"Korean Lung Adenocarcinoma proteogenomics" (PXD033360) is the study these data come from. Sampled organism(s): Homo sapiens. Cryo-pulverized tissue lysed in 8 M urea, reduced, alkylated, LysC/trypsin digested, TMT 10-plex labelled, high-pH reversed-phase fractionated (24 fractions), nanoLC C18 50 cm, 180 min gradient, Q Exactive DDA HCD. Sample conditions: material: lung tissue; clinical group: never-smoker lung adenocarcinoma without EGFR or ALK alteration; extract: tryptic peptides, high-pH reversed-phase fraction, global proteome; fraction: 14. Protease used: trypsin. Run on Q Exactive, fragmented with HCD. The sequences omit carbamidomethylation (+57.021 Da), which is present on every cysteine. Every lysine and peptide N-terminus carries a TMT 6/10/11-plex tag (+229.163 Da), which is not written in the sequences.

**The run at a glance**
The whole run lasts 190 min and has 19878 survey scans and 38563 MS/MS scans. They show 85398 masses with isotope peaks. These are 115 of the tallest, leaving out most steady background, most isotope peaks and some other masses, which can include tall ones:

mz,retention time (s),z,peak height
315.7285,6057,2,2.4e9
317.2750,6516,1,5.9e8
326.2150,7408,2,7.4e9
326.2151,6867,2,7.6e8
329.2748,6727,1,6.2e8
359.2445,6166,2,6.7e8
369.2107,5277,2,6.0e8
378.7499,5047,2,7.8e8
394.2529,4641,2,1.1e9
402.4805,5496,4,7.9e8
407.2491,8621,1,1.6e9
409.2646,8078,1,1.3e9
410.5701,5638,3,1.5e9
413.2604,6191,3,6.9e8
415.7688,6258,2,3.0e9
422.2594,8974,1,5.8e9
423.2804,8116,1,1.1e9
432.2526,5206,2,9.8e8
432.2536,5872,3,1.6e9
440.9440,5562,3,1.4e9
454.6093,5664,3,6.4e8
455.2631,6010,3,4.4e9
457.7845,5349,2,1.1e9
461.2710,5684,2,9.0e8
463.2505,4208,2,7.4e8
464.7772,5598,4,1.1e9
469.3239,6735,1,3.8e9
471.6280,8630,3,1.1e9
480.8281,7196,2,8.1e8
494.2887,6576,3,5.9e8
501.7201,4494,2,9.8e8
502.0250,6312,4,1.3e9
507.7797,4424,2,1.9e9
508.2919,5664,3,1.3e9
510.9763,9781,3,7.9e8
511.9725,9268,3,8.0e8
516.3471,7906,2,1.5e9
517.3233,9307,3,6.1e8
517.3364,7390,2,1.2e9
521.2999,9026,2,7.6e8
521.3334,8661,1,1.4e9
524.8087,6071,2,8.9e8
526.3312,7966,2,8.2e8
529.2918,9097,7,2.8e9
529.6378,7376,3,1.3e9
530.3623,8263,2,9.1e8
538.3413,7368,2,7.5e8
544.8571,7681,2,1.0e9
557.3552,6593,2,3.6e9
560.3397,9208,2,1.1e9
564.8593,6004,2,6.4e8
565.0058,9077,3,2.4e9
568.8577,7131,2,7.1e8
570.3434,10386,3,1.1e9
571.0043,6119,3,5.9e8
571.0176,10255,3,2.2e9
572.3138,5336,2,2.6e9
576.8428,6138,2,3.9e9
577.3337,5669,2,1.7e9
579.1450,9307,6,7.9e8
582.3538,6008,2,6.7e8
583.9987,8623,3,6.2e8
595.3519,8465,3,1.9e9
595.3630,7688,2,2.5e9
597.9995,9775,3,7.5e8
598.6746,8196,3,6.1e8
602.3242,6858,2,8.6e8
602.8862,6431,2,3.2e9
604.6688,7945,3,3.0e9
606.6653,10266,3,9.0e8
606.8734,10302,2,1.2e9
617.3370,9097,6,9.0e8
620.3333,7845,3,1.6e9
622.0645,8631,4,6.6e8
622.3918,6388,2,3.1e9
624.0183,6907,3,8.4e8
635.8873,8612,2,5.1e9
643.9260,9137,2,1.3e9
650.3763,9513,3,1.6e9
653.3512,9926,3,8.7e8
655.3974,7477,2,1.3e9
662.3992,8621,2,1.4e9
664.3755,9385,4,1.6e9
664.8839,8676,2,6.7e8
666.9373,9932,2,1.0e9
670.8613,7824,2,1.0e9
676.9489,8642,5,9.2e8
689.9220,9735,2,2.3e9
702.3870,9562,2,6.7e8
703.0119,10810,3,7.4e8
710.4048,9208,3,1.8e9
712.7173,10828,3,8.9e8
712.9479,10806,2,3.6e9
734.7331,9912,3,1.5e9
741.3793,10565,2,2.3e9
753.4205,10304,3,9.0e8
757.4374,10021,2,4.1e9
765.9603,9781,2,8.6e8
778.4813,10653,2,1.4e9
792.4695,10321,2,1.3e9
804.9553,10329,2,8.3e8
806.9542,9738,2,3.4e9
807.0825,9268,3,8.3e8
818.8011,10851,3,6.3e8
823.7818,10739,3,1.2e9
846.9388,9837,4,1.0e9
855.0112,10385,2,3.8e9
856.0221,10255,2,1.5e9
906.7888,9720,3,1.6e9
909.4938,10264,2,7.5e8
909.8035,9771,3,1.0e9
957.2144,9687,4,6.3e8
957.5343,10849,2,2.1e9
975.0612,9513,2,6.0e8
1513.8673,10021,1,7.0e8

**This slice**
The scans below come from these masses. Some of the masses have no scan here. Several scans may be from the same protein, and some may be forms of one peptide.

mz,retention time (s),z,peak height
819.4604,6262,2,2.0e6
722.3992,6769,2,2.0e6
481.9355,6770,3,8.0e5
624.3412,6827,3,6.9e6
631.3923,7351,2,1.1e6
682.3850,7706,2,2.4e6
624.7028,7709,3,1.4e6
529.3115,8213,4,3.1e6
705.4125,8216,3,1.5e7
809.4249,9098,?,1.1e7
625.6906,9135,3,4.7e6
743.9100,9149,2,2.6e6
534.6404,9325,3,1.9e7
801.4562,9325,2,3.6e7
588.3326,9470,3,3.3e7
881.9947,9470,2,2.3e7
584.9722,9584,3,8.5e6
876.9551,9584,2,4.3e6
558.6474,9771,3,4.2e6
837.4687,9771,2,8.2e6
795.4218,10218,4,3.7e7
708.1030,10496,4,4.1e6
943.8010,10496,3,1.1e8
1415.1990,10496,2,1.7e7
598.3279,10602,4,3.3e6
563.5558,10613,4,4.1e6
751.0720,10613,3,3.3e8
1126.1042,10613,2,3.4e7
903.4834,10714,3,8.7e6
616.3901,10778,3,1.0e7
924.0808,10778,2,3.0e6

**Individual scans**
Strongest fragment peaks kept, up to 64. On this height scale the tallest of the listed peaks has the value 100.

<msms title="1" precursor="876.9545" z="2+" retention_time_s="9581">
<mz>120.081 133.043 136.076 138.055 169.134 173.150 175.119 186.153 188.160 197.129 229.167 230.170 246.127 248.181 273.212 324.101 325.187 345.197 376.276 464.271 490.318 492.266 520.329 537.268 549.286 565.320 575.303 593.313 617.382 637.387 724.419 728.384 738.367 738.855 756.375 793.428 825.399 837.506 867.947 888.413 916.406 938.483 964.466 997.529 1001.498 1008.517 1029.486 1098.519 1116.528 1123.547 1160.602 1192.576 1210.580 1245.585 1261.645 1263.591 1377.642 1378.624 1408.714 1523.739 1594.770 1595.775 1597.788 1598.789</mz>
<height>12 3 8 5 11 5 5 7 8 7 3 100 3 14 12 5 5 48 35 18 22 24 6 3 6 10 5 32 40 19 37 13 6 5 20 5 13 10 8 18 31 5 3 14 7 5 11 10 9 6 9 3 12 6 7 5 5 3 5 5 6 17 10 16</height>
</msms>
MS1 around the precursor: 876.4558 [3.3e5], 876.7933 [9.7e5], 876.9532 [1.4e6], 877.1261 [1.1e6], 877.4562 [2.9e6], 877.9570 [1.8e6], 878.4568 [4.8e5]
Peptide call: DFTYCISFNK, probability 99%
Identified fragments: imm(F) at 120.081; imm(C(cam)) at 133.043; imm(Y) at 136.076; tag ion at 230.170; internal YC at 324.101; b1 at 345.197; y1 at 376.276; a2 at 464.271; y2 at 490.318; b2 at 492.266; a3 at 565.320; b3-H2O at 575.303; b3 at 593.313; y3 at 637.387; y4 at 724.419; a4 at 728.384; b4-H2O at 738.367; b4 at 756.375; y5 at 837.506; precursor-H2O^2 at 867.947; a5 at 888.413; b5 at 916.406; y6 at 997.529; a6 at 1001.498; b6 at 1029.486; b7-H2O at 1098.519; b7 at 1116.528; y7 at 1160.602; b8-H2O at 1245.585; y8 at 1261.645; b8 at 1263.591; b9 at 1377.642; y9 at 1408.714

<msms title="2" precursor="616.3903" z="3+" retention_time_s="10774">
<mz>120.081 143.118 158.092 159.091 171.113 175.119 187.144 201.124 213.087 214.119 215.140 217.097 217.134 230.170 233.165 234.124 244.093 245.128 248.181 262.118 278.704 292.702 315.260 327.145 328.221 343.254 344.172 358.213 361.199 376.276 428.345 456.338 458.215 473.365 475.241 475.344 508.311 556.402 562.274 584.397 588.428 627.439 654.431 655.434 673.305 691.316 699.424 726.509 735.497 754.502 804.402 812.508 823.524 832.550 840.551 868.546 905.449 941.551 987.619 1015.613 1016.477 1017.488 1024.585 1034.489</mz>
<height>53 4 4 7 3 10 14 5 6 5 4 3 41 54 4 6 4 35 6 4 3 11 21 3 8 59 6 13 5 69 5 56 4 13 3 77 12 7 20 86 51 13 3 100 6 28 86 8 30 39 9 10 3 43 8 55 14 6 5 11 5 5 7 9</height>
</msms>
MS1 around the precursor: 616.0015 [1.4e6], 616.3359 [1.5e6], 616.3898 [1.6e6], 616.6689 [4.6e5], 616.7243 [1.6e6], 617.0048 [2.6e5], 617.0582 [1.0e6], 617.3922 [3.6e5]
Peptide call: ILQAVNFPFLVK, probability 99%
Identified fragments: imm(F) at 120.081; internal AV-CO at 143.118; internal AV at 171.113; internal VN at 214.119; internal FP-CO at 217.134; tag ion at 230.170; internal NF-CO at 234.124; internal FP at 245.128; internal NF at 262.118; a1 at 315.260; b1 at 343.254; internal PFL at 358.213; y1 at 376.276; a2 at 428.345; b2 at 456.338; y2 at 475.344; a3 at 556.402; b3 at 584.397; y3 at 588.428; a4 at 627.439; b4 at 655.434; a5 at 726.509; y4 at 735.497; b5 at 754.502; y5 at 832.550; a6 at 840.551; b6 at 868.546; a7 at 987.619; b7 at 1015.613

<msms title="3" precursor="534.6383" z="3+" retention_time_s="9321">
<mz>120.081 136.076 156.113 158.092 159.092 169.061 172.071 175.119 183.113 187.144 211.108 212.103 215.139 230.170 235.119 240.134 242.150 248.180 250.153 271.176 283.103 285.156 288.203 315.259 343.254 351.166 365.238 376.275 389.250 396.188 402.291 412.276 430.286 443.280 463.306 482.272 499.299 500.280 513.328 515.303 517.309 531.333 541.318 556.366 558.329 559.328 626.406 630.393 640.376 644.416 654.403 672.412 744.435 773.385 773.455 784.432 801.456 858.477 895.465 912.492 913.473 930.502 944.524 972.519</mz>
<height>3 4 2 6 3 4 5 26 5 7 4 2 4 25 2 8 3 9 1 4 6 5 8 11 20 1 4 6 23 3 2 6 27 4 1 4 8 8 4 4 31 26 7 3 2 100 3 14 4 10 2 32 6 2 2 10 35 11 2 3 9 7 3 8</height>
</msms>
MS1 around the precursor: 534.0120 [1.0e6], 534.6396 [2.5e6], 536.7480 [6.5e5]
Peptide call: ISELEGNLQTLR, probability 99%
Identified fragments: y1-NH3 at 158.092; internal GN at 172.071; y1 at 175.119; internal TL-CO at 187.144; internal TL at 215.139; tag ion at 230.170; internal LQ at 242.150; y4-H2O^2 at 250.153; y2-NH3 at 271.176; internal GNL at 285.156; y2 at 288.203; a1 at 315.259; b1 at 343.254; y3 at 389.250; a2 at 402.291; b2-H2O at 412.276; b2 at 430.286; y4-H2O at 499.299; y4-NH3 at 500.280; y4 at 517.309; a3 at 531.333; b3-H2O at 541.318; b3 at 559.328; y5 at 630.393; a4 at 644.416; b4-H2O at 654.403; b4 at 672.412; y6 at 744.435; a5 at 773.455; y7-NH3 at 784.432; b5 at 801.456; b6 at 858.477; y8-H2O at 912.492; y8-NH3 at 913.473; y8 at 930.502; a7 at 944.524; b7 at 972.519

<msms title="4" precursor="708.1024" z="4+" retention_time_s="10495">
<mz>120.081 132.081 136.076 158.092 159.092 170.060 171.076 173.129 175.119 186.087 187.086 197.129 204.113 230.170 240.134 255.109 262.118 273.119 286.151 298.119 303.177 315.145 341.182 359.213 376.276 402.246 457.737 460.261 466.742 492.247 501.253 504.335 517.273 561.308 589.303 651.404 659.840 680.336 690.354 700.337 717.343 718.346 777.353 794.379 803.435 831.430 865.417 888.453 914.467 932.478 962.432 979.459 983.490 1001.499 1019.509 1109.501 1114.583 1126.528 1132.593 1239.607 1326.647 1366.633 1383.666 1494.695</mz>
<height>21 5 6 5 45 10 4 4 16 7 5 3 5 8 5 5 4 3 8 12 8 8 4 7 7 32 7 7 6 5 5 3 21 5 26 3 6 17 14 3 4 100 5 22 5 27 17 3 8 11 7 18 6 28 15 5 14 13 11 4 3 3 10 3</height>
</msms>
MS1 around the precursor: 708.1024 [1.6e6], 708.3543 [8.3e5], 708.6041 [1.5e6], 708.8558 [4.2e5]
Peptide call: ETEEITSLWQGSLFNANYDVQR, probability 99%
Identified fragments: imm(F) at 120.081; imm(Y) at 136.076; y1-NH3 at 158.092; imm(W) at 159.092; y1 at 175.119; internal QG at 186.087; tag ion at 230.170; internal QGS-H2O at 255.109; internal FN at 262.118; internal QGS at 273.119; y2-NH3 at 286.151; y2 at 303.177; internal WQ at 315.145; b1 at 359.213; y3 at 402.246; b2 at 460.261; y4 at 517.273; a3 at 561.308; b3 at 589.303; y5 at 680.336; a4 at 690.354; b4-H2O at 700.337; b4 at 718.346; y6-NH3 at 777.353; y6 at 794.379; a5 at 803.435; b5 at 831.430; y7 at 865.417; b6-H2O at 914.467; b6 at 932.478; y8-NH3 at 962.432; y8 at 979.459; b7-H2O at 1001.499; b7 at 1019.509; y9-NH3 at 1109.501; b8-H2O at 1114.583; y9 at 1126.528; b8 at 1132.593; y10 at 1239.607; y11 at 1326.647; y12-NH3 at 1366.633; y12 at 1383.666; y13-NH3 at 1494.695

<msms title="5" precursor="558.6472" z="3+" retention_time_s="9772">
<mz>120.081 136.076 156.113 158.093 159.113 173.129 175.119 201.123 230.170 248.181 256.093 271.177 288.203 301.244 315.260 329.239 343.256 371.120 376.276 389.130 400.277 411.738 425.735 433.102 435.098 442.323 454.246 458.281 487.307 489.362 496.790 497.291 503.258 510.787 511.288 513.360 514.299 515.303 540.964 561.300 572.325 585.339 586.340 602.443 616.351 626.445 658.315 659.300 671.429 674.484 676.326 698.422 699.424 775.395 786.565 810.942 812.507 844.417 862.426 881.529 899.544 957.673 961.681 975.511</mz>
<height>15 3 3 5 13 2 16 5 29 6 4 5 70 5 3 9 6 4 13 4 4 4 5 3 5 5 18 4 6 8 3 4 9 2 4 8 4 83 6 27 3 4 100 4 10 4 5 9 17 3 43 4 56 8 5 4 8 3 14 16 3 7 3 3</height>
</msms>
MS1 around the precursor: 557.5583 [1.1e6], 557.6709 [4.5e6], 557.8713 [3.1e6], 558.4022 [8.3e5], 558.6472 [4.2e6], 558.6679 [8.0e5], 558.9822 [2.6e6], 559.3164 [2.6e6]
Peptide call: LGDAILSVN(+0.98)GTDLR, probability 99%
Identified fragments: y1-NH3 at 158.093; internal LS-CO at 173.129; y1 at 175.119; internal LS at 201.123; tag ion at 230.170; y2-NH3 at 271.177; y2 at 288.203; a1 at 315.260; b1 at 343.256; internal N(+0.98)GTD at 389.130; b2 at 400.277; a3 at 487.307; b3-H2O at 497.291; b3 at 515.303; y5 at 561.300; b4 at 586.340; y6-H2O at 658.315; y6-NH3 at 659.300; a5 at 671.429; y6 at 676.326; b5 at 699.424; y7 at 775.395; b6 at 812.507; y8-H2O at 844.417; y8 at 862.426; b7-H2O at 881.529; b7 at 899.544; y9 at 975.511

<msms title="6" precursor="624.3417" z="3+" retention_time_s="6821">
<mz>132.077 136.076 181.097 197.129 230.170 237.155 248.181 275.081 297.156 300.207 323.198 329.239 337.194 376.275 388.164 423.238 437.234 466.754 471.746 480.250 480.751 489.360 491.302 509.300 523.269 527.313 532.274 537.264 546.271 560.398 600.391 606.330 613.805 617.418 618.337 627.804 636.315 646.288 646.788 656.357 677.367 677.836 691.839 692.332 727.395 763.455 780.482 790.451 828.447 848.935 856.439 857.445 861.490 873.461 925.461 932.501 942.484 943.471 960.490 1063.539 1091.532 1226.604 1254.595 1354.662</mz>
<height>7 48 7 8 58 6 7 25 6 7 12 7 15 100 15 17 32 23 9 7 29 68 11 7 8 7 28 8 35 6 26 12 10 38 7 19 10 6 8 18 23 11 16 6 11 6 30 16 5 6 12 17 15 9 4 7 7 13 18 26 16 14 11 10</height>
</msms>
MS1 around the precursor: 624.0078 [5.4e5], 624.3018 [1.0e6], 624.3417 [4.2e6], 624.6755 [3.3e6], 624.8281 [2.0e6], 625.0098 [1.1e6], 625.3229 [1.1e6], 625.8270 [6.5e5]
Peptide call: SRAEAESMYQIK, probability 99%
Identified fragments: imm(Y) at 136.076; tag ion at 230.170; b2^2 at 237.155; b4^2 at 337.194; y1 at 376.275; b6^2 at 437.234; b7-H2O^2 at 471.746; b7^2 at 480.751; y2 at 489.360; b3-NH3 at 527.313; b8-H2O^2 at 537.264; b8^2 at 546.271; y3-NH3 at 600.391; y3 at 617.418; precursor-H2O^3 at 618.337; b9^2 at 627.804; b4-NH3 at 656.357; b5-NH3 at 727.395; y4-NH3 at 763.455; y4 at 780.482; b6-NH3 at 856.439; b6 at 873.461; a7 at 932.501; b7-H2O at 942.484; b7-NH3 at 943.471; b7 at 960.490; a8 at 1063.539; b8 at 1091.532; a9 at 1226.604; b9 at 1254.595

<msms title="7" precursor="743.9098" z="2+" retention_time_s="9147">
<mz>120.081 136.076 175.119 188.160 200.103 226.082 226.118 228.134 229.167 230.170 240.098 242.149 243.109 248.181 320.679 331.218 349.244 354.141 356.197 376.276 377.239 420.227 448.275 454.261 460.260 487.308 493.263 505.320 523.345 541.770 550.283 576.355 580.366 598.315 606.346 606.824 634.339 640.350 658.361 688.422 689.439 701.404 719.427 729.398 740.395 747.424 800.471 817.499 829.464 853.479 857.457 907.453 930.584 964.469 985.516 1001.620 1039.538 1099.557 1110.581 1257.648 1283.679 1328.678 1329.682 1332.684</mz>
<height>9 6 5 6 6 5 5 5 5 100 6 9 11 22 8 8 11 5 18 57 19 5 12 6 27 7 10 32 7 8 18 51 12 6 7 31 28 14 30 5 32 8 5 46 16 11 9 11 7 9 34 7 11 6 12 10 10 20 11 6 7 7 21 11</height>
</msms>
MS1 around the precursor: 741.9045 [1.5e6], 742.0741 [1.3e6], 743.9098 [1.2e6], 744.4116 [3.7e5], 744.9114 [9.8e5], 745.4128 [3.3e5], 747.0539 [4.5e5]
Peptide call: FAGEICGFK, probability 99%
Identified fragments: imm(F) at 120.081; tag ion at 230.170; a1 at 349.244; y1 at 376.276; b1 at 377.239; b2 at 448.275; y2 at 523.345; y3 at 580.366; a4 at 606.346; b4 at 634.339; a5 at 719.427; y4 at 740.395; b5 at 747.424; y5 at 853.479; b6 at 907.453; b7 at 964.469; y7 at 1039.538; y8 at 1110.581

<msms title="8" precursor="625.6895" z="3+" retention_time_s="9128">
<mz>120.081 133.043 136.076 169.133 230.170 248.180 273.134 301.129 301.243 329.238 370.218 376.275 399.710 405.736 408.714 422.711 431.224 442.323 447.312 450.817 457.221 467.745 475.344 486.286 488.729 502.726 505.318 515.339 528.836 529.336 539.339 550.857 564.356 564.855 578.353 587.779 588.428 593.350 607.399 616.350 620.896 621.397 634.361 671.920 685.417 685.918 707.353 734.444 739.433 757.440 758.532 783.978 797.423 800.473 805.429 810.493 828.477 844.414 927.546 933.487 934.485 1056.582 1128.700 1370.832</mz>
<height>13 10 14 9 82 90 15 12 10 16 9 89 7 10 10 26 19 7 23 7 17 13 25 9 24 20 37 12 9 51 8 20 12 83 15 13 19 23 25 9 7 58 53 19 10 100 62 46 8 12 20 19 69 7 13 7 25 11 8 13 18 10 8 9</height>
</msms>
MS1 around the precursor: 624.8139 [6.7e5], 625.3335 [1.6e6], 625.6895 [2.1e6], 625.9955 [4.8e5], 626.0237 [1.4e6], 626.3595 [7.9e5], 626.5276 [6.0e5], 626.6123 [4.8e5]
Peptide call: NTFDHCLGLLVK, probability 99%
Identified fragments: imm(F) at 120.081; imm(C(cam)) at 133.043; tag ion at 230.170; y1 at 376.275; b5^2 at 422.711; y2 at 475.344; b6^2 at 502.726; b8^2 at 587.779; y3 at 588.428; b4 at 707.353; y5 at 758.532; b5 at 844.414

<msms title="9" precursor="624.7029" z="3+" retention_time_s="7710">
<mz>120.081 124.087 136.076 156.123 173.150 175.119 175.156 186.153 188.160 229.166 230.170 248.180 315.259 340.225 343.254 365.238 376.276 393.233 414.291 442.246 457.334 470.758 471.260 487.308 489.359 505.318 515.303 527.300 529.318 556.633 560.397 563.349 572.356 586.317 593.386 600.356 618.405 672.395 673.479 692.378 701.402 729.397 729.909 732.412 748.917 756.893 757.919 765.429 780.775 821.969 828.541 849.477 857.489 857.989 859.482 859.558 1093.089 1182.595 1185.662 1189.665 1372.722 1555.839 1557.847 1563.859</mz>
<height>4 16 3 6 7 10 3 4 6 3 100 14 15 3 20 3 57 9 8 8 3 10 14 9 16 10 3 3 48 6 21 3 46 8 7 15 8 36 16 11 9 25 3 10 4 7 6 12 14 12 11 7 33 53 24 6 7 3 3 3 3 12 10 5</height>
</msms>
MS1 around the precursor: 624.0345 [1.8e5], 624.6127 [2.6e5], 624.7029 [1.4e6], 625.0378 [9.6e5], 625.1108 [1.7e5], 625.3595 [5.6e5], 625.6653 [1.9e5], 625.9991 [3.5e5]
Peptide call: IADAEQRGELAIK, probability 80% or IADAEQRGELALK, probability 20%
The sequence fits with Ile and with Leu.
Identified fragments (top candidate): tag ion at 230.170; a1 at 315.259; b1 at 343.254; y1 at 376.276; b2 at 414.291; y2 at 489.359; b3 at 529.318; y3 at 560.397; y8-H2O^2 at 563.349; y8^2 at 572.356; b4 at 600.356; y10^2 at 672.395; y4 at 673.479; b11^2 at 692.378; a5 at 701.402; b5 at 729.397; y11^2 at 729.909; b12^2 at 748.917; y12^2 at 765.429; b9-NH3 at 1182.595

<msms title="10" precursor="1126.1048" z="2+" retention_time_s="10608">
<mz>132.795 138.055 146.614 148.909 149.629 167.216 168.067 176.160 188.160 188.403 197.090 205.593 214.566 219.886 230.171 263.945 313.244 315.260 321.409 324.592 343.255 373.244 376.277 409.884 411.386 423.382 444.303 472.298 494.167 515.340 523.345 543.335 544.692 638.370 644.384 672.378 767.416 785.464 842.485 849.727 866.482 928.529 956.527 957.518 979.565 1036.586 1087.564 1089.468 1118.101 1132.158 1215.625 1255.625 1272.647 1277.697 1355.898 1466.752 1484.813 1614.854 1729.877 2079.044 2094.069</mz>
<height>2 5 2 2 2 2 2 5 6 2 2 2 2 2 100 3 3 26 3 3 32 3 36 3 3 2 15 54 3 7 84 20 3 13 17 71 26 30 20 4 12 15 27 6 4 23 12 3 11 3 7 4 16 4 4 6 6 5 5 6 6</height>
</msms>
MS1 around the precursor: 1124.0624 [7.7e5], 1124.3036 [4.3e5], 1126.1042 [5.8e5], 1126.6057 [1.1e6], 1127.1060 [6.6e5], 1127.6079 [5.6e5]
Peptide call: LEAELGNMQGLVEDFK, probability 99%
Identified fragments: tag ion at 230.171; a1 at 315.260; b1 at 343.255; y1 at 376.277; a2 at 444.303; b2 at 472.298; a3 at 515.340; y2 at 523.345; b3 at 543.335; y3 at 638.370; a4 at 644.384; b4 at 672.378; y4 at 767.416; b5 at 785.464; b6 at 842.485; y5 at 866.482; a7 at 928.529; b7 at 956.527; y6 at 979.565; y7 at 1036.586; b8 at 1087.564; b9 at 1215.625; b10-NH3 at 1255.625; b10 at 1272.647; y11 at 1466.752; b12 at 1484.813

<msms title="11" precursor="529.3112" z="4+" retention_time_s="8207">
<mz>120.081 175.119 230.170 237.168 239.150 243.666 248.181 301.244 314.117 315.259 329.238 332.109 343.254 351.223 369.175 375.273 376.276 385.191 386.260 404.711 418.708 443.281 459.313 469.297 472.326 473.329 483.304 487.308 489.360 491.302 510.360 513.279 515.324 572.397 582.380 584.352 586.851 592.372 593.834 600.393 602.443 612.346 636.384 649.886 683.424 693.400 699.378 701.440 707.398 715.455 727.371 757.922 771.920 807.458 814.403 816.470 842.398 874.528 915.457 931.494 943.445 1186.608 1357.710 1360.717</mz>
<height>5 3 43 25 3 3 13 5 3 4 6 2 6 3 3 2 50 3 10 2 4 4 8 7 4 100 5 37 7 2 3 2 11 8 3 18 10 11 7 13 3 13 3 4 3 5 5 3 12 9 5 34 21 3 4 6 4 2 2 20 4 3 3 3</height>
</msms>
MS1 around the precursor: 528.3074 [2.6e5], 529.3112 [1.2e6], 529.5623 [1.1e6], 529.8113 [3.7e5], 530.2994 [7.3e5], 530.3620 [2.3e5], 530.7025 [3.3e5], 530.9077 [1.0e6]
Peptide call: VGTITDDVRVQEVPK, probability 99%
Identified fragments: tag ion at 230.170; y2^2 at 237.168; a1 at 301.244; b1 at 329.238; internal TDD at 332.109; y4^2 at 351.223; y1 at 376.276; b2 at 386.260; a3 at 459.313; b3-H2O at 469.297; y2 at 473.329; internal VRVQ at 483.304; b3 at 487.308; internal RVQE at 513.279; y3 at 572.397; b4-H2O at 582.380; y8^2 at 592.372; b9^2 at 593.834; b4 at 600.393; y9^2 at 649.886; b5-H2O at 683.424; b5 at 701.440; b11^2 at 707.398; y11^2 at 757.922; b12^2 at 771.920; b6 at 816.470; b7 at 931.494

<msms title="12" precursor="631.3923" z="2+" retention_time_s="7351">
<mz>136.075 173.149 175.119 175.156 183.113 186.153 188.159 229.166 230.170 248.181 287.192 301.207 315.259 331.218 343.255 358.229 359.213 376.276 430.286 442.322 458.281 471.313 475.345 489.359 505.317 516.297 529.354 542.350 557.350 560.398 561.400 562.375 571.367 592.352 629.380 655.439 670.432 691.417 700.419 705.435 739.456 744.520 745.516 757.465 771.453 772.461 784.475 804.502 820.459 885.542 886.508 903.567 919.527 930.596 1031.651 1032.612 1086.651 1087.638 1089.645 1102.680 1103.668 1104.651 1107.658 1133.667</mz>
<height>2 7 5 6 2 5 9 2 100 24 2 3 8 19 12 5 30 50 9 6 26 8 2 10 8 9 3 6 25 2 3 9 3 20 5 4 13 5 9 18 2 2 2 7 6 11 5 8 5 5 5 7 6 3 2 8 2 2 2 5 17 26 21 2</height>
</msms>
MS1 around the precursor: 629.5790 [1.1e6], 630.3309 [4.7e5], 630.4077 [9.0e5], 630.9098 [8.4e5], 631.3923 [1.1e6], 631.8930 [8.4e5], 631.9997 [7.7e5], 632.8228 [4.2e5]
Peptide call: LVEESVK, probability 95%
Identified fragments: tag ion at 230.170; a1 at 315.259; b1 at 343.255; y1 at 376.276; b2 at 442.322; y2 at 475.345; y3 at 562.375; b3 at 571.367; y4 at 691.417; y5 at 820.459; b6 at 886.508; y6 at 919.527
Apparently also in the isolation window: EVVLSEK [z=2] - b2 at 458.281; y2 at 505.317; b3 at 557.350; y3 at 592.352; b4 at 670.432; y4 at 705.435; b5 at 757.465; y5 at 804.502; y6 at 903.567

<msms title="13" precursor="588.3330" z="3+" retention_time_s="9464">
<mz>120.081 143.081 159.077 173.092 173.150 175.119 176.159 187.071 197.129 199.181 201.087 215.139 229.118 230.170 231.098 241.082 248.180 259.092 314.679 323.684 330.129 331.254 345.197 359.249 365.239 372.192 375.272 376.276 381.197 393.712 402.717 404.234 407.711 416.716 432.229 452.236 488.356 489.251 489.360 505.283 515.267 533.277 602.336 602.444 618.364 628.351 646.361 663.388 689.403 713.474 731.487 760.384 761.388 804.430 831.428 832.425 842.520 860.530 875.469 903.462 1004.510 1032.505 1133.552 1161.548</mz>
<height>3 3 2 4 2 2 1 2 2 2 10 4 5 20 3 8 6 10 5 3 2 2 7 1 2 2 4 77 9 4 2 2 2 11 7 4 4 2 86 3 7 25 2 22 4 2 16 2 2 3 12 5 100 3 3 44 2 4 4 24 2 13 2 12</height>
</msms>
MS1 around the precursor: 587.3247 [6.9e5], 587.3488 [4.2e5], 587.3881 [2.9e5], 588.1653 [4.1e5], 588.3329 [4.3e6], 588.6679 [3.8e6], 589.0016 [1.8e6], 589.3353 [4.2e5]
Peptide call: DSTLDAAEEIIK, probability 99%
Identified fragments: internal AA at 143.081; internal DA-CO at 159.077; internal AE-CO at 173.092; internal DA at 187.071; internal TL-H2O at 197.129; internal AE at 201.087; internal TL at 215.139; internal LD at 229.118; tag ion at 230.170; internal EE-CO at 231.098; internal EE-H2O at 241.082; internal EE at 259.092; internal AEE at 330.129; b1 at 345.197; y1-NH3 at 359.249; y1 at 376.276; a2 at 404.234; b2 at 432.229; y2 at 489.360; a3 at 505.283; b3-H2O at 515.267; b3 at 533.277; y3 at 602.444; a4 at 618.364; b4-H2O at 628.351; b4 at 646.361; y4-H2O at 713.474; y4 at 731.487; b5 at 761.388; a6 at 804.430; b6 at 832.425; y5-H2O at 842.520; y5 at 860.530; a7 at 875.469; b7 at 903.462; a8 at 1004.510; b8 at 1032.505; a9 at 1133.552; b9 at 1161.548

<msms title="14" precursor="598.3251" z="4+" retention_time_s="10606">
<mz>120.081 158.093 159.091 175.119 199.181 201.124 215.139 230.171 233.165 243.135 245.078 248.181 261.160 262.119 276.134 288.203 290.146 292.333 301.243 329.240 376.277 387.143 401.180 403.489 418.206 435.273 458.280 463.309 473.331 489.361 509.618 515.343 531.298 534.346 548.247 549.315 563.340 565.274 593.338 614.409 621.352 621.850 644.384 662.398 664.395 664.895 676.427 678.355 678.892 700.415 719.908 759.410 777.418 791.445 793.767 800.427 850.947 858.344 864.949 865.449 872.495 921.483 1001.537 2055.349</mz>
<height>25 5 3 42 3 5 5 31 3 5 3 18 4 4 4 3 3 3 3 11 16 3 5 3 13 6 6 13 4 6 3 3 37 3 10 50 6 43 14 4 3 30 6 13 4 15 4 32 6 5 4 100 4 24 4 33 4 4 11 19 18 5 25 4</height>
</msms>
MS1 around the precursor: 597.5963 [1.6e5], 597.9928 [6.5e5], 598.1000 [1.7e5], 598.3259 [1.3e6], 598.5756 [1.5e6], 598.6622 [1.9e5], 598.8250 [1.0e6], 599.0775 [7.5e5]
Peptide call: VELESRLEGLT(+27.99)DEINFLR, probability 85%
Identified fragments: imm(F) at 120.081; y1-NH3 at 158.093; y1 at 175.119; tag ion at 230.171; y2 at 288.203; a1 at 301.243; b1 at 329.240; y3 at 435.273; b2 at 458.280; y4 at 549.315; b8^2 at 593.338; b9^2 at 621.850; y5 at 662.398; b4 at 700.415; y6 at 791.445; b12^2 at 800.427; b13^2 at 864.949; b13^2 iso1 at 865.449; b14^2 at 921.483

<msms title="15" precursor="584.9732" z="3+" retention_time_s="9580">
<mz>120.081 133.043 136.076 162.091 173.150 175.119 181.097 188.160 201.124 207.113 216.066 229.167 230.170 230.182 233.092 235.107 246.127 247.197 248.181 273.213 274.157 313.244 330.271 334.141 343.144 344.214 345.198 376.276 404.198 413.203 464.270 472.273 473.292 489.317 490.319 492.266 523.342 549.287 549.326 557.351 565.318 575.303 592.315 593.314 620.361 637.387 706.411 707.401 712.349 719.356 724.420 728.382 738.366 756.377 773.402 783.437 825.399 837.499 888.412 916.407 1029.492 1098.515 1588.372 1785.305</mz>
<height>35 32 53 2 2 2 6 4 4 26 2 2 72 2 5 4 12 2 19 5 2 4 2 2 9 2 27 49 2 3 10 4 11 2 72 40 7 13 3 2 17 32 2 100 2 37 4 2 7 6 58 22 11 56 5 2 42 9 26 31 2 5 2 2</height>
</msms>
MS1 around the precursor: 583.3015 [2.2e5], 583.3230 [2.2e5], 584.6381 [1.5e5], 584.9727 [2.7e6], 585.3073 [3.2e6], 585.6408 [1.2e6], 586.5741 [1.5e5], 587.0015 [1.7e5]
Same neutral mass as scan 1, in a different charge state and at about the same time. Shared peaks include that scan's b4, b5, b6, y1, y2, y3, y4 and y5.
Peptide call: DFTYCISFNK, probability 99%
Identified fragments: imm(F) at 120.081; imm(C(cam)) at 133.043; imm(Y) at 136.076; internal IS at 201.124; internal SF-CO at 207.113; tag ion at 230.170; internal SF at 235.107; b1 at 345.198; y1 at 376.276; a2 at 464.270; y2-NH3 at 473.292; y2 at 490.319; b2 at 492.266; a3 at 565.318; b3-H2O at 575.303; b3 at 593.314; y3-NH3 at 620.361; y3 at 637.387; y4-H2O at 706.411; y4 at 724.420; a4 at 728.382; b4-H2O at 738.366; b4 at 756.377; y5 at 837.499; a5 at 888.412; b5 at 916.407; b6 at 1029.492; b7-H2O at 1098.515

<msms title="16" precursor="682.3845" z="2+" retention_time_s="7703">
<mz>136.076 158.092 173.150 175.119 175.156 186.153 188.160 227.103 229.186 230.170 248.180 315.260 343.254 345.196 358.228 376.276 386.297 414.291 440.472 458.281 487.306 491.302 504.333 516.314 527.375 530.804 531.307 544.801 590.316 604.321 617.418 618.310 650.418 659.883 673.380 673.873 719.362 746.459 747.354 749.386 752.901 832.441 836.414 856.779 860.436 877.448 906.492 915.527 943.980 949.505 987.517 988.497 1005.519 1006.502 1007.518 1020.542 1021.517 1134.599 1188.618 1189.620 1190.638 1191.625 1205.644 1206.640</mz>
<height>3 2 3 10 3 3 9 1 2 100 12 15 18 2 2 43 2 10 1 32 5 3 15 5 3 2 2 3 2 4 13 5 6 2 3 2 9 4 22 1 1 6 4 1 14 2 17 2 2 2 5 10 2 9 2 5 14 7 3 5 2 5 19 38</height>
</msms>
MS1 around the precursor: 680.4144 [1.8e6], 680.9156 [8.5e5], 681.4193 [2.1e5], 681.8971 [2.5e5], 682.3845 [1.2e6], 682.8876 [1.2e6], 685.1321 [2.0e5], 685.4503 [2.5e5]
Peptide call: LDCELQK, probability 90% or IDCELQK, probability 10%
The sequence fits with Ile and with Leu.
Identified fragments (top candidate): tag ion at 230.170; a1 at 315.260; b1 at 343.254; y1 at 376.276; b2 at 458.281; y2-NH3 at 487.306; y2 at 504.333; a3 at 590.316; y3 at 617.418; b3 at 618.310; precursor-H2O^2 at 673.380; precursor-NH3^2 at 673.873; a4 at 719.362; y4 at 746.459; b4 at 747.354; a5 at 832.441; b5 at 860.436; y5 at 906.492; b6 at 988.497; y6 at 1021.517

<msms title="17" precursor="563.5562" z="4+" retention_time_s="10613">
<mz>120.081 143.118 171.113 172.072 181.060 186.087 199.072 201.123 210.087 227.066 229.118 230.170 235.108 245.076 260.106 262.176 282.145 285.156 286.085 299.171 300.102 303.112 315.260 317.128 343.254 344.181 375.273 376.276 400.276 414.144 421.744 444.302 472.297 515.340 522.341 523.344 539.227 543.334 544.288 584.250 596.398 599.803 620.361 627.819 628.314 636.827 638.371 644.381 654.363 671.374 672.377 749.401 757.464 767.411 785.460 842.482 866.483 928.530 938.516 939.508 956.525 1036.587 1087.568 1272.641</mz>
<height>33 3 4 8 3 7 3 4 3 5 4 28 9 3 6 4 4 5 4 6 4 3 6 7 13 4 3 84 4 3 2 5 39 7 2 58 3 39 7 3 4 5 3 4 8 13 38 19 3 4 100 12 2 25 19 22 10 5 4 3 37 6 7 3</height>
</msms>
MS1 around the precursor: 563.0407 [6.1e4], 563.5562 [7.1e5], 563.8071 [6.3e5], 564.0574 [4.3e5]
Same neutral mass as scan 10, in a different charge state and at about the same time. Recurring here: that scan's b8, b10, y1, y2, y3, y4, y5 and y7.
Peptide call: LEAELGNMQGLVEDFK, probability 99%
Identified fragments: imm(F) at 120.081; internal LG-CO at 143.118; internal LG at 171.113; internal GN at 172.072; internal QG at 186.087; internal VE-CO at 201.123; internal ED-H2O at 227.066; internal VE at 229.118; tag ion at 230.170; internal ED at 245.076; internal MQ at 260.106; y2^2 at 262.176; internal LGN at 285.156; internal QGL at 299.171; internal GNM at 303.112; a1 at 315.260; internal MQG at 317.128; b1 at 343.254; y1 at 376.276; a2 at 444.302; b2 at 472.297; a3 at 515.340; y2 at 523.344; b3 at 543.334; y3-H2O at 620.361; y3 at 638.371; a4 at 644.381; b4-H2O at 654.363; b4 at 672.377; y4-H2O at 749.401; a5 at 757.464; y4 at 767.411; b5 at 785.460; b6 at 842.482; y5 at 866.483; a7 at 928.530; b7-H2O at 938.516; b7 at 956.525; y7 at 1036.587; b8 at 1087.568; b10 at 1272.641

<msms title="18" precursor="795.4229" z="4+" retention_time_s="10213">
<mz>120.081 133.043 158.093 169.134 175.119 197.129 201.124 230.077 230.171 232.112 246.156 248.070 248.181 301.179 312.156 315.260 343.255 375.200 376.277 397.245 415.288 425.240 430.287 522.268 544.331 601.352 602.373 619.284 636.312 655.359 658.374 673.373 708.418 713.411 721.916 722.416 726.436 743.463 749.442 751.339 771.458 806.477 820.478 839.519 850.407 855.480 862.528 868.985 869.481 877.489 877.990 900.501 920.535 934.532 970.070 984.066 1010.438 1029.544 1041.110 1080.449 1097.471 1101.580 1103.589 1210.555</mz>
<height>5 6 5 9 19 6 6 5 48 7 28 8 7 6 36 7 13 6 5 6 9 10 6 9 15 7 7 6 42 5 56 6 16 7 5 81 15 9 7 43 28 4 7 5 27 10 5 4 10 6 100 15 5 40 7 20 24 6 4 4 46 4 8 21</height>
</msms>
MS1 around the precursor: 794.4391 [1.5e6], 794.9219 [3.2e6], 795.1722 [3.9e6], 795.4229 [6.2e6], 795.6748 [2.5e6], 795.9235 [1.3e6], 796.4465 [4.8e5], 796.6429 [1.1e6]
Peptide call: ISNGGLEEGKPVDLVLSCVDNFEAR as its M+2 isotope, probability 99%
Identified fragments: imm(F) at 120.081; imm(C(cam)) at 133.043; y1-NH3 at 158.093; internal PV-CO at 169.134; y1 at 175.119; internal PV at 197.129; internal LS at 201.124; internal DN at 230.077; tag ion at 230.171; y2 at 246.156; internal SC at 248.070; internal PVD at 312.156; a1 at 315.260; b1 at 343.255; y3 at 375.200; internal GK at 415.288; internal PVDL at 425.240; b2 at 430.287; y4 at 522.268; b3 at 544.331; b4 at 601.352; y5-NH3 at 619.284; y5 at 636.312; b5 at 658.374; internal EEGK at 673.373; b10-H2O^2 at 713.411; b10^2 at 722.416; a6 at 743.463; y6 at 751.339; b6 at 771.458; b12^2 at 820.478; y7 at 850.407; b13-H2O^2 at 868.985; b13-NH3^2 at 869.481; b13^2 at 877.990; b7 at 900.501; b14^2 at 934.532; b15^2 at 984.066; y8 at 1010.438; b8 at 1029.544; y9-NH3 at 1080.449; y9 at 1097.471; y10 at 1210.555

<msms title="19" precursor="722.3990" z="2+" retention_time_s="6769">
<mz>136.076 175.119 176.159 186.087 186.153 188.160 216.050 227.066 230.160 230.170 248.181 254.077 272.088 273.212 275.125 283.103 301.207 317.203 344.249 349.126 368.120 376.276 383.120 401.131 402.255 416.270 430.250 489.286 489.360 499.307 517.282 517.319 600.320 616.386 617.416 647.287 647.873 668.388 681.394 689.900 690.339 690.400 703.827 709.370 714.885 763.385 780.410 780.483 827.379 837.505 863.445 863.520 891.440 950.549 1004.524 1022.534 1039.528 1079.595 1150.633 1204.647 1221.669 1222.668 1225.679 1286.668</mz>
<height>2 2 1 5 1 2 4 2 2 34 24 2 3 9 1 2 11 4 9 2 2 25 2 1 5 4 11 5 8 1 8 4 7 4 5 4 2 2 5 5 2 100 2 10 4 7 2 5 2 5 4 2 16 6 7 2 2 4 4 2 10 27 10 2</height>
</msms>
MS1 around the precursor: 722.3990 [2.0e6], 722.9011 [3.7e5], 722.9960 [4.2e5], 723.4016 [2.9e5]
Relative to scan 6, the neutral mass is about 427.22 Da lighter. The peaks in common include scan 6's y1, y2, y3 and y4. Shifted by that mass: scan 6's b9 to 827.379 (b5 here).
Peptide call: AESM(+15.99)YQIK, probability 99%
Identified fragments: imm(Y) at 136.076; tag ion at 230.170; a1 at 273.212; b1 at 301.207; y1 at 376.276; a2 at 402.255; b2 at 430.250; a3 at 489.286; y2 at 489.360; b3 at 517.282; b4-CH4SO at 600.320; y3 at 617.416; precursor-CH4SO^2 at 690.400; b5-CH4SO at 763.385; y4 at 780.483; b5 at 827.379; y5-CH4SO at 863.520; b6-CH4SO at 891.440; y6-CH4SO at 950.549; b7-CH4SO at 1004.524; y7-CH4SO at 1079.595

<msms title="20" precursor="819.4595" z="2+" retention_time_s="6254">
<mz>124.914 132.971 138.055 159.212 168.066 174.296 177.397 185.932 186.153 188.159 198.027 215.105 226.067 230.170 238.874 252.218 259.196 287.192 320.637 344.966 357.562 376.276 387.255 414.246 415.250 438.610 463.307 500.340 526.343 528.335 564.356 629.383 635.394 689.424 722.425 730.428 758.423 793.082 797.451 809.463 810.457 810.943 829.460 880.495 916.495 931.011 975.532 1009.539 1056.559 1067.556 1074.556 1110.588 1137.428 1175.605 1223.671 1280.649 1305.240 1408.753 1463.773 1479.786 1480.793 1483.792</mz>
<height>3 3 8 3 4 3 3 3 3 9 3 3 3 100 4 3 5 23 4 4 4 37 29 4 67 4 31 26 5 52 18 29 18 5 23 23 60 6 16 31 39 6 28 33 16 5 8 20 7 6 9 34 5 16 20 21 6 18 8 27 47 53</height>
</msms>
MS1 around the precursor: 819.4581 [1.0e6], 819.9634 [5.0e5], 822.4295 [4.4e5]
Peptide call: GQLTEASSATSK, probability 99%
Identified fragments: tag ion at 230.170; a1 at 259.196; b1 at 287.192; y1 at 376.276; a2 at 387.255; b2 at 415.250; y2 at 463.307; a3 at 500.340; b3 at 528.335; y3 at 564.356; b4 at 629.383; y4 at 635.394; y5 at 722.425; a5 at 730.428; b5 at 758.423; y6 at 809.463; precursor-H2O^2 at 810.457; precursor-NH3^2 at 810.943; b6 at 829.460; y7 at 880.495; b7 at 916.495; y8 at 1009.539; b9-H2O at 1056.559; b9 at 1074.556; y9 at 1110.588; b10 at 1175.605; y10 at 1223.671

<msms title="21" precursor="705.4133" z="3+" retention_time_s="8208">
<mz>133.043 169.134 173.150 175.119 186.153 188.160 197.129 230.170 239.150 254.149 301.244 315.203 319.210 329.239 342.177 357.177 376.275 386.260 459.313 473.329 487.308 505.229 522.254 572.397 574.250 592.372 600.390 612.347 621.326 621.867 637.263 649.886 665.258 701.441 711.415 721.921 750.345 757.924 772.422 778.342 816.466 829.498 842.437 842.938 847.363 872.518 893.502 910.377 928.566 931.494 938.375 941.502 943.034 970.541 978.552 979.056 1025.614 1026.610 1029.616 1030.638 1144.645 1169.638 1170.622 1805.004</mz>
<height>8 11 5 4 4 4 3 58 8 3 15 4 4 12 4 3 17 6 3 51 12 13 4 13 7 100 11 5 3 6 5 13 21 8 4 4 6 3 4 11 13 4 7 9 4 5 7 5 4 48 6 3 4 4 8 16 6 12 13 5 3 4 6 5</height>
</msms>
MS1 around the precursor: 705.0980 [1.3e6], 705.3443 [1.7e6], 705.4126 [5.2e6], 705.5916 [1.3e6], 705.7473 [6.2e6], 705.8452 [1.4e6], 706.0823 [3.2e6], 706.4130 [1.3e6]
Same neutral mass as scan 11, at another charge and at about the same time. Recurring here: that scan's b6, b7, y1, y2, y3, y8^2, y9^2 and y11^2.
Peptide call: VGTITDDVRVQEVPK, probability 99%
Identified fragments: internal VP-CO at 169.134; internal VP at 197.129; tag ion at 230.170; a1 at 301.244; b1 at 329.239; internal VQE at 357.177; y1 at 376.275; b2 at 386.260; a3 at 459.313; y2 at 473.329; b3 at 487.308; y3 at 572.397; y8^2 at 592.372; b4 at 600.390; y9^2 at 649.886; b5 at 701.441; y11^2 at 757.924; b6 at 816.466; y5 at 829.498; y14^2 at 893.502; y6 at 928.566; b7 at 931.494; b9-NH3 at 1169.638

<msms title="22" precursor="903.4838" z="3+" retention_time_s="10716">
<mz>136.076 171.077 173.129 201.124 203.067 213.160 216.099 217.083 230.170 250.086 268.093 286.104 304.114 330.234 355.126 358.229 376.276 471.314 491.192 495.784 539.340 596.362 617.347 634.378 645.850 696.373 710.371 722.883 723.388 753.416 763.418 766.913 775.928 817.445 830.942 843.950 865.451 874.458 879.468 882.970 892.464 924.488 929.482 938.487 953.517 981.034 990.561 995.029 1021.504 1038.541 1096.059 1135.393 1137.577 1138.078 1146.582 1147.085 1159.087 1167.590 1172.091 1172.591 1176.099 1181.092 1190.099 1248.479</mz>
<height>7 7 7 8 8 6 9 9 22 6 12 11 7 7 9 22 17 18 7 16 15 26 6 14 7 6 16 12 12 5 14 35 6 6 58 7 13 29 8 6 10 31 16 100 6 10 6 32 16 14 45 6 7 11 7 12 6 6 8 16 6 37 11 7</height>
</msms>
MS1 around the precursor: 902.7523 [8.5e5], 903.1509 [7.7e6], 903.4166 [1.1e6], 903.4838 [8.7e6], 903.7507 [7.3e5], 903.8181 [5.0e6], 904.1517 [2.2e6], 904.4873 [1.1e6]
Peptide call: QLYEEEIRELQSQISDTSVVL, probability 90%
Identified fragments: imm(Y) at 136.076; internal IS-CO at 173.129; internal IS at 201.124; internal SD at 203.067; y2-H2O at 213.160; internal QS at 216.099; internal DT at 217.083; tag ion at 230.170; internal SDT-H2O at 286.104; internal SDT at 304.114; b1 at 358.229; b2 at 471.314; b3-NH3 at 617.347; b3 at 634.378; b8^2 at 645.850; b9^2 at 710.371; b4 at 763.418; b10^2 at 766.913; b11^2 at 830.942; b12-H2O^2 at 865.451; b12^2 at 874.458; b5 at 892.464; b13-H2O^2 at 929.482; b13^2 at 938.487; b14^2 at 995.029; b6 at 1021.504; b15^2 at 1038.541; b16^2 at 1096.059; b17-H2O^2 at 1137.577; b17-NH3^2 at 1138.078; b17^2 at 1146.582; b17^2 iso1 at 1147.085; y20-NH3^2 at 1167.590; y20^2 at 1176.099; b18-H2O^2 at 1181.092; b18^2 at 1190.099

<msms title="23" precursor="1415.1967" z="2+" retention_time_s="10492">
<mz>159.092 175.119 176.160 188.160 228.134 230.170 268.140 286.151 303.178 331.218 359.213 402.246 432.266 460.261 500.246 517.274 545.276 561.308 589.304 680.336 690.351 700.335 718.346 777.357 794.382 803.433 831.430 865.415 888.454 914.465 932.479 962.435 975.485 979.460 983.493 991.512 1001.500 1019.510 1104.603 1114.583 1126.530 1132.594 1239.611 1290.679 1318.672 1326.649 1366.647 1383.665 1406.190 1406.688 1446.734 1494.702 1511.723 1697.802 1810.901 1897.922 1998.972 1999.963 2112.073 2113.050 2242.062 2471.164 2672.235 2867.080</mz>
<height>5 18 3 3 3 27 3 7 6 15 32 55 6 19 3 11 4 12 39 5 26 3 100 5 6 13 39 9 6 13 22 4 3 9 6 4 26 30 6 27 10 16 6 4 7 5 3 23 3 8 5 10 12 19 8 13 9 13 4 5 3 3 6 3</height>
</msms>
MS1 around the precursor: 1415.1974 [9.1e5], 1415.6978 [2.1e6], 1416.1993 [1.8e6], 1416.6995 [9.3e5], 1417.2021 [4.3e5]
The same neutral mass as scan 4, in a different charge state and at about the same time. Shared peaks include scan 4's y5, y6, y7, y8, y9, y10, y11 and y12.
Peptide call: ETEEITSLWQGSLFNANYDVQR, probability 99%
Identified fragments: imm(W) at 159.092; y1 at 175.119; internal VQ at 228.134; tag ion at 230.170; y2-NH3 at 286.151; y2 at 303.178; a1 at 331.218; b1 at 359.213; y3 at 402.246; a2 at 432.266; b2 at 460.261; y4-NH3 at 500.246; y4 at 517.274; a3 at 561.308; b3 at 589.304; y5 at 680.336; a4 at 690.351; b4-H2O at 700.335; b4 at 718.346; y6-NH3 at 777.357; y6 at 794.382; a5 at 803.433; b5 at 831.430; y7 at 865.415; b6-H2O at 914.465; b6 at 932.479; y8-NH3 at 962.435; y8 at 979.460; a7 at 991.512; b7-H2O at 1001.500; b7 at 1019.510; a8 at 1104.603; b8-H2O at 1114.583; y9 at 1126.530; b8 at 1132.594; y10 at 1239.611; a9 at 1290.679; b9 at 1318.672; y11 at 1326.649; y12-NH3 at 1366.647; y12 at 1383.665; precursor-H2O^2 at 1406.190; precursor-NH3^2 at 1406.688; b10 at 1446.734; y13-NH3 at 1494.702; y13 at 1511.723; y14 at 1697.802; y15 at 1810.901; y16 at 1897.922; y17 at 1998.972; y17 iso1 at 1999.963

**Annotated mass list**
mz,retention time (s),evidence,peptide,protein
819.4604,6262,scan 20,GQLTEASSATSK,ITPR2
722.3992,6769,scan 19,AESM(+15.99)YQIK,KRT8 (or a close relative)
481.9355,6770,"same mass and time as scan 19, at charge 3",AESM(+15.99)YQIK,KRT8 (or a close relative)
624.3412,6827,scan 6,SRAEAESMYQIK,KRT8 (or a close relative)
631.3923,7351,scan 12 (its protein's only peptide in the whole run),LVEESVK,KIF11 (rests on one peptide)
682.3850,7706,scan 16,LDCELQK,CLSTN1 (or a close relative)
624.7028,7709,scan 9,IADAEQRGELAIK (I or L uncertain),KRT8 (or a close relative)
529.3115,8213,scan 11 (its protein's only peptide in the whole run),VGTITDDVRVQEVPK,RPL18 (rests on one peptide)
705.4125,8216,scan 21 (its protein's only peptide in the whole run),VGTITDDVRVQEVPK,RPL18 (rests on one peptide)
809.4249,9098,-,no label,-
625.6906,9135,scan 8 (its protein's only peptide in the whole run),NTFDHCLGLLVK,CEMIP (rests on one peptide)
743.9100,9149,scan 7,FAGEICGFK,CLSTN1
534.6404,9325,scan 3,ISELEGNLQTLR,PPP1R9B
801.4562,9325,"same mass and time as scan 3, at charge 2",ISELEGNLQTLR,PPP1R9B
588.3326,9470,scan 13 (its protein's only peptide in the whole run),DSTLDAAEEIIK,KYAT3 (rests on one peptide)
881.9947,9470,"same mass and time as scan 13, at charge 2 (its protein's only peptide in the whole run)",DSTLDAAEEIIK,KYAT3 (rests on one peptide)
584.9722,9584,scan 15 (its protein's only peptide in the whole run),DFTYCISFNK,HLA-DMB (rests on one peptide)
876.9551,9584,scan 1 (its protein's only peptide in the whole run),DFTYCISFNK,HLA-DMB (rests on one peptide)
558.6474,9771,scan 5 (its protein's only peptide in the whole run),LGDAILSVN(+0.98)GTDLR,SNTB2 (rests on one peptide)
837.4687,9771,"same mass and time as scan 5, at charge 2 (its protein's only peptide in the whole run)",LGDAILSVN(+0.98)GTDLR,SNTB2 (rests on one peptide)
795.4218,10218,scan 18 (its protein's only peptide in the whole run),ISNGGLEEGKPVDLVLSCVDNFEAR as its M+2 isotope,UBA5 (rests on one peptide)
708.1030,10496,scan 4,ETEEITSLWQGSLFNANYDVQR,MESD
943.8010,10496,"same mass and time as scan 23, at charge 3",ETEEITSLWQGSLFNANYDVQR,MESD
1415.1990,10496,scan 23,ETEEITSLWQGSLFNANYDVQR,MESD
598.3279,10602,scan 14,VELESRLEGLT(+27.99)DEINFLR,KRT8 (or a close relative)
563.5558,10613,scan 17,LEAELGNMQGLVEDFK,KRT8 (or a close relative)
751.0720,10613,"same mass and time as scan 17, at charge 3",LEAELGNMQGLVEDFK,KRT8 (or a close relative)
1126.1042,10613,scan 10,LEAELGNMQGLVEDFK,KRT8 (or a close relative)
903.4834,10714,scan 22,QLYEEEIRELQSQISDTSVVL,KRT8 (or a close relative)
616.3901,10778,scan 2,ILQAVNFPFLVK,PRKACA
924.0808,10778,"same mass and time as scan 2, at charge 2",ILQAVNFPFLVK,PRKACA

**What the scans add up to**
- Scans 6, 9, 10, 14, 17, 19 and 22: 6 peptides of Keratin, type II cytoskeletal 8 (KRT8, P05787). These scans cover residues 161-176, 208-246, 274-285 and 335-347 of its 483 residues. 1 of the peptides could also come from a close relative.
- Scans 7 and 16: 2 peptides of Isoform 2 of Calsyntenin-1 (CLSTN1, O94985-2). These scans cover residues 70-78 and 106-112 of its 971 residues. 1 of the peptides could also come from a close relative.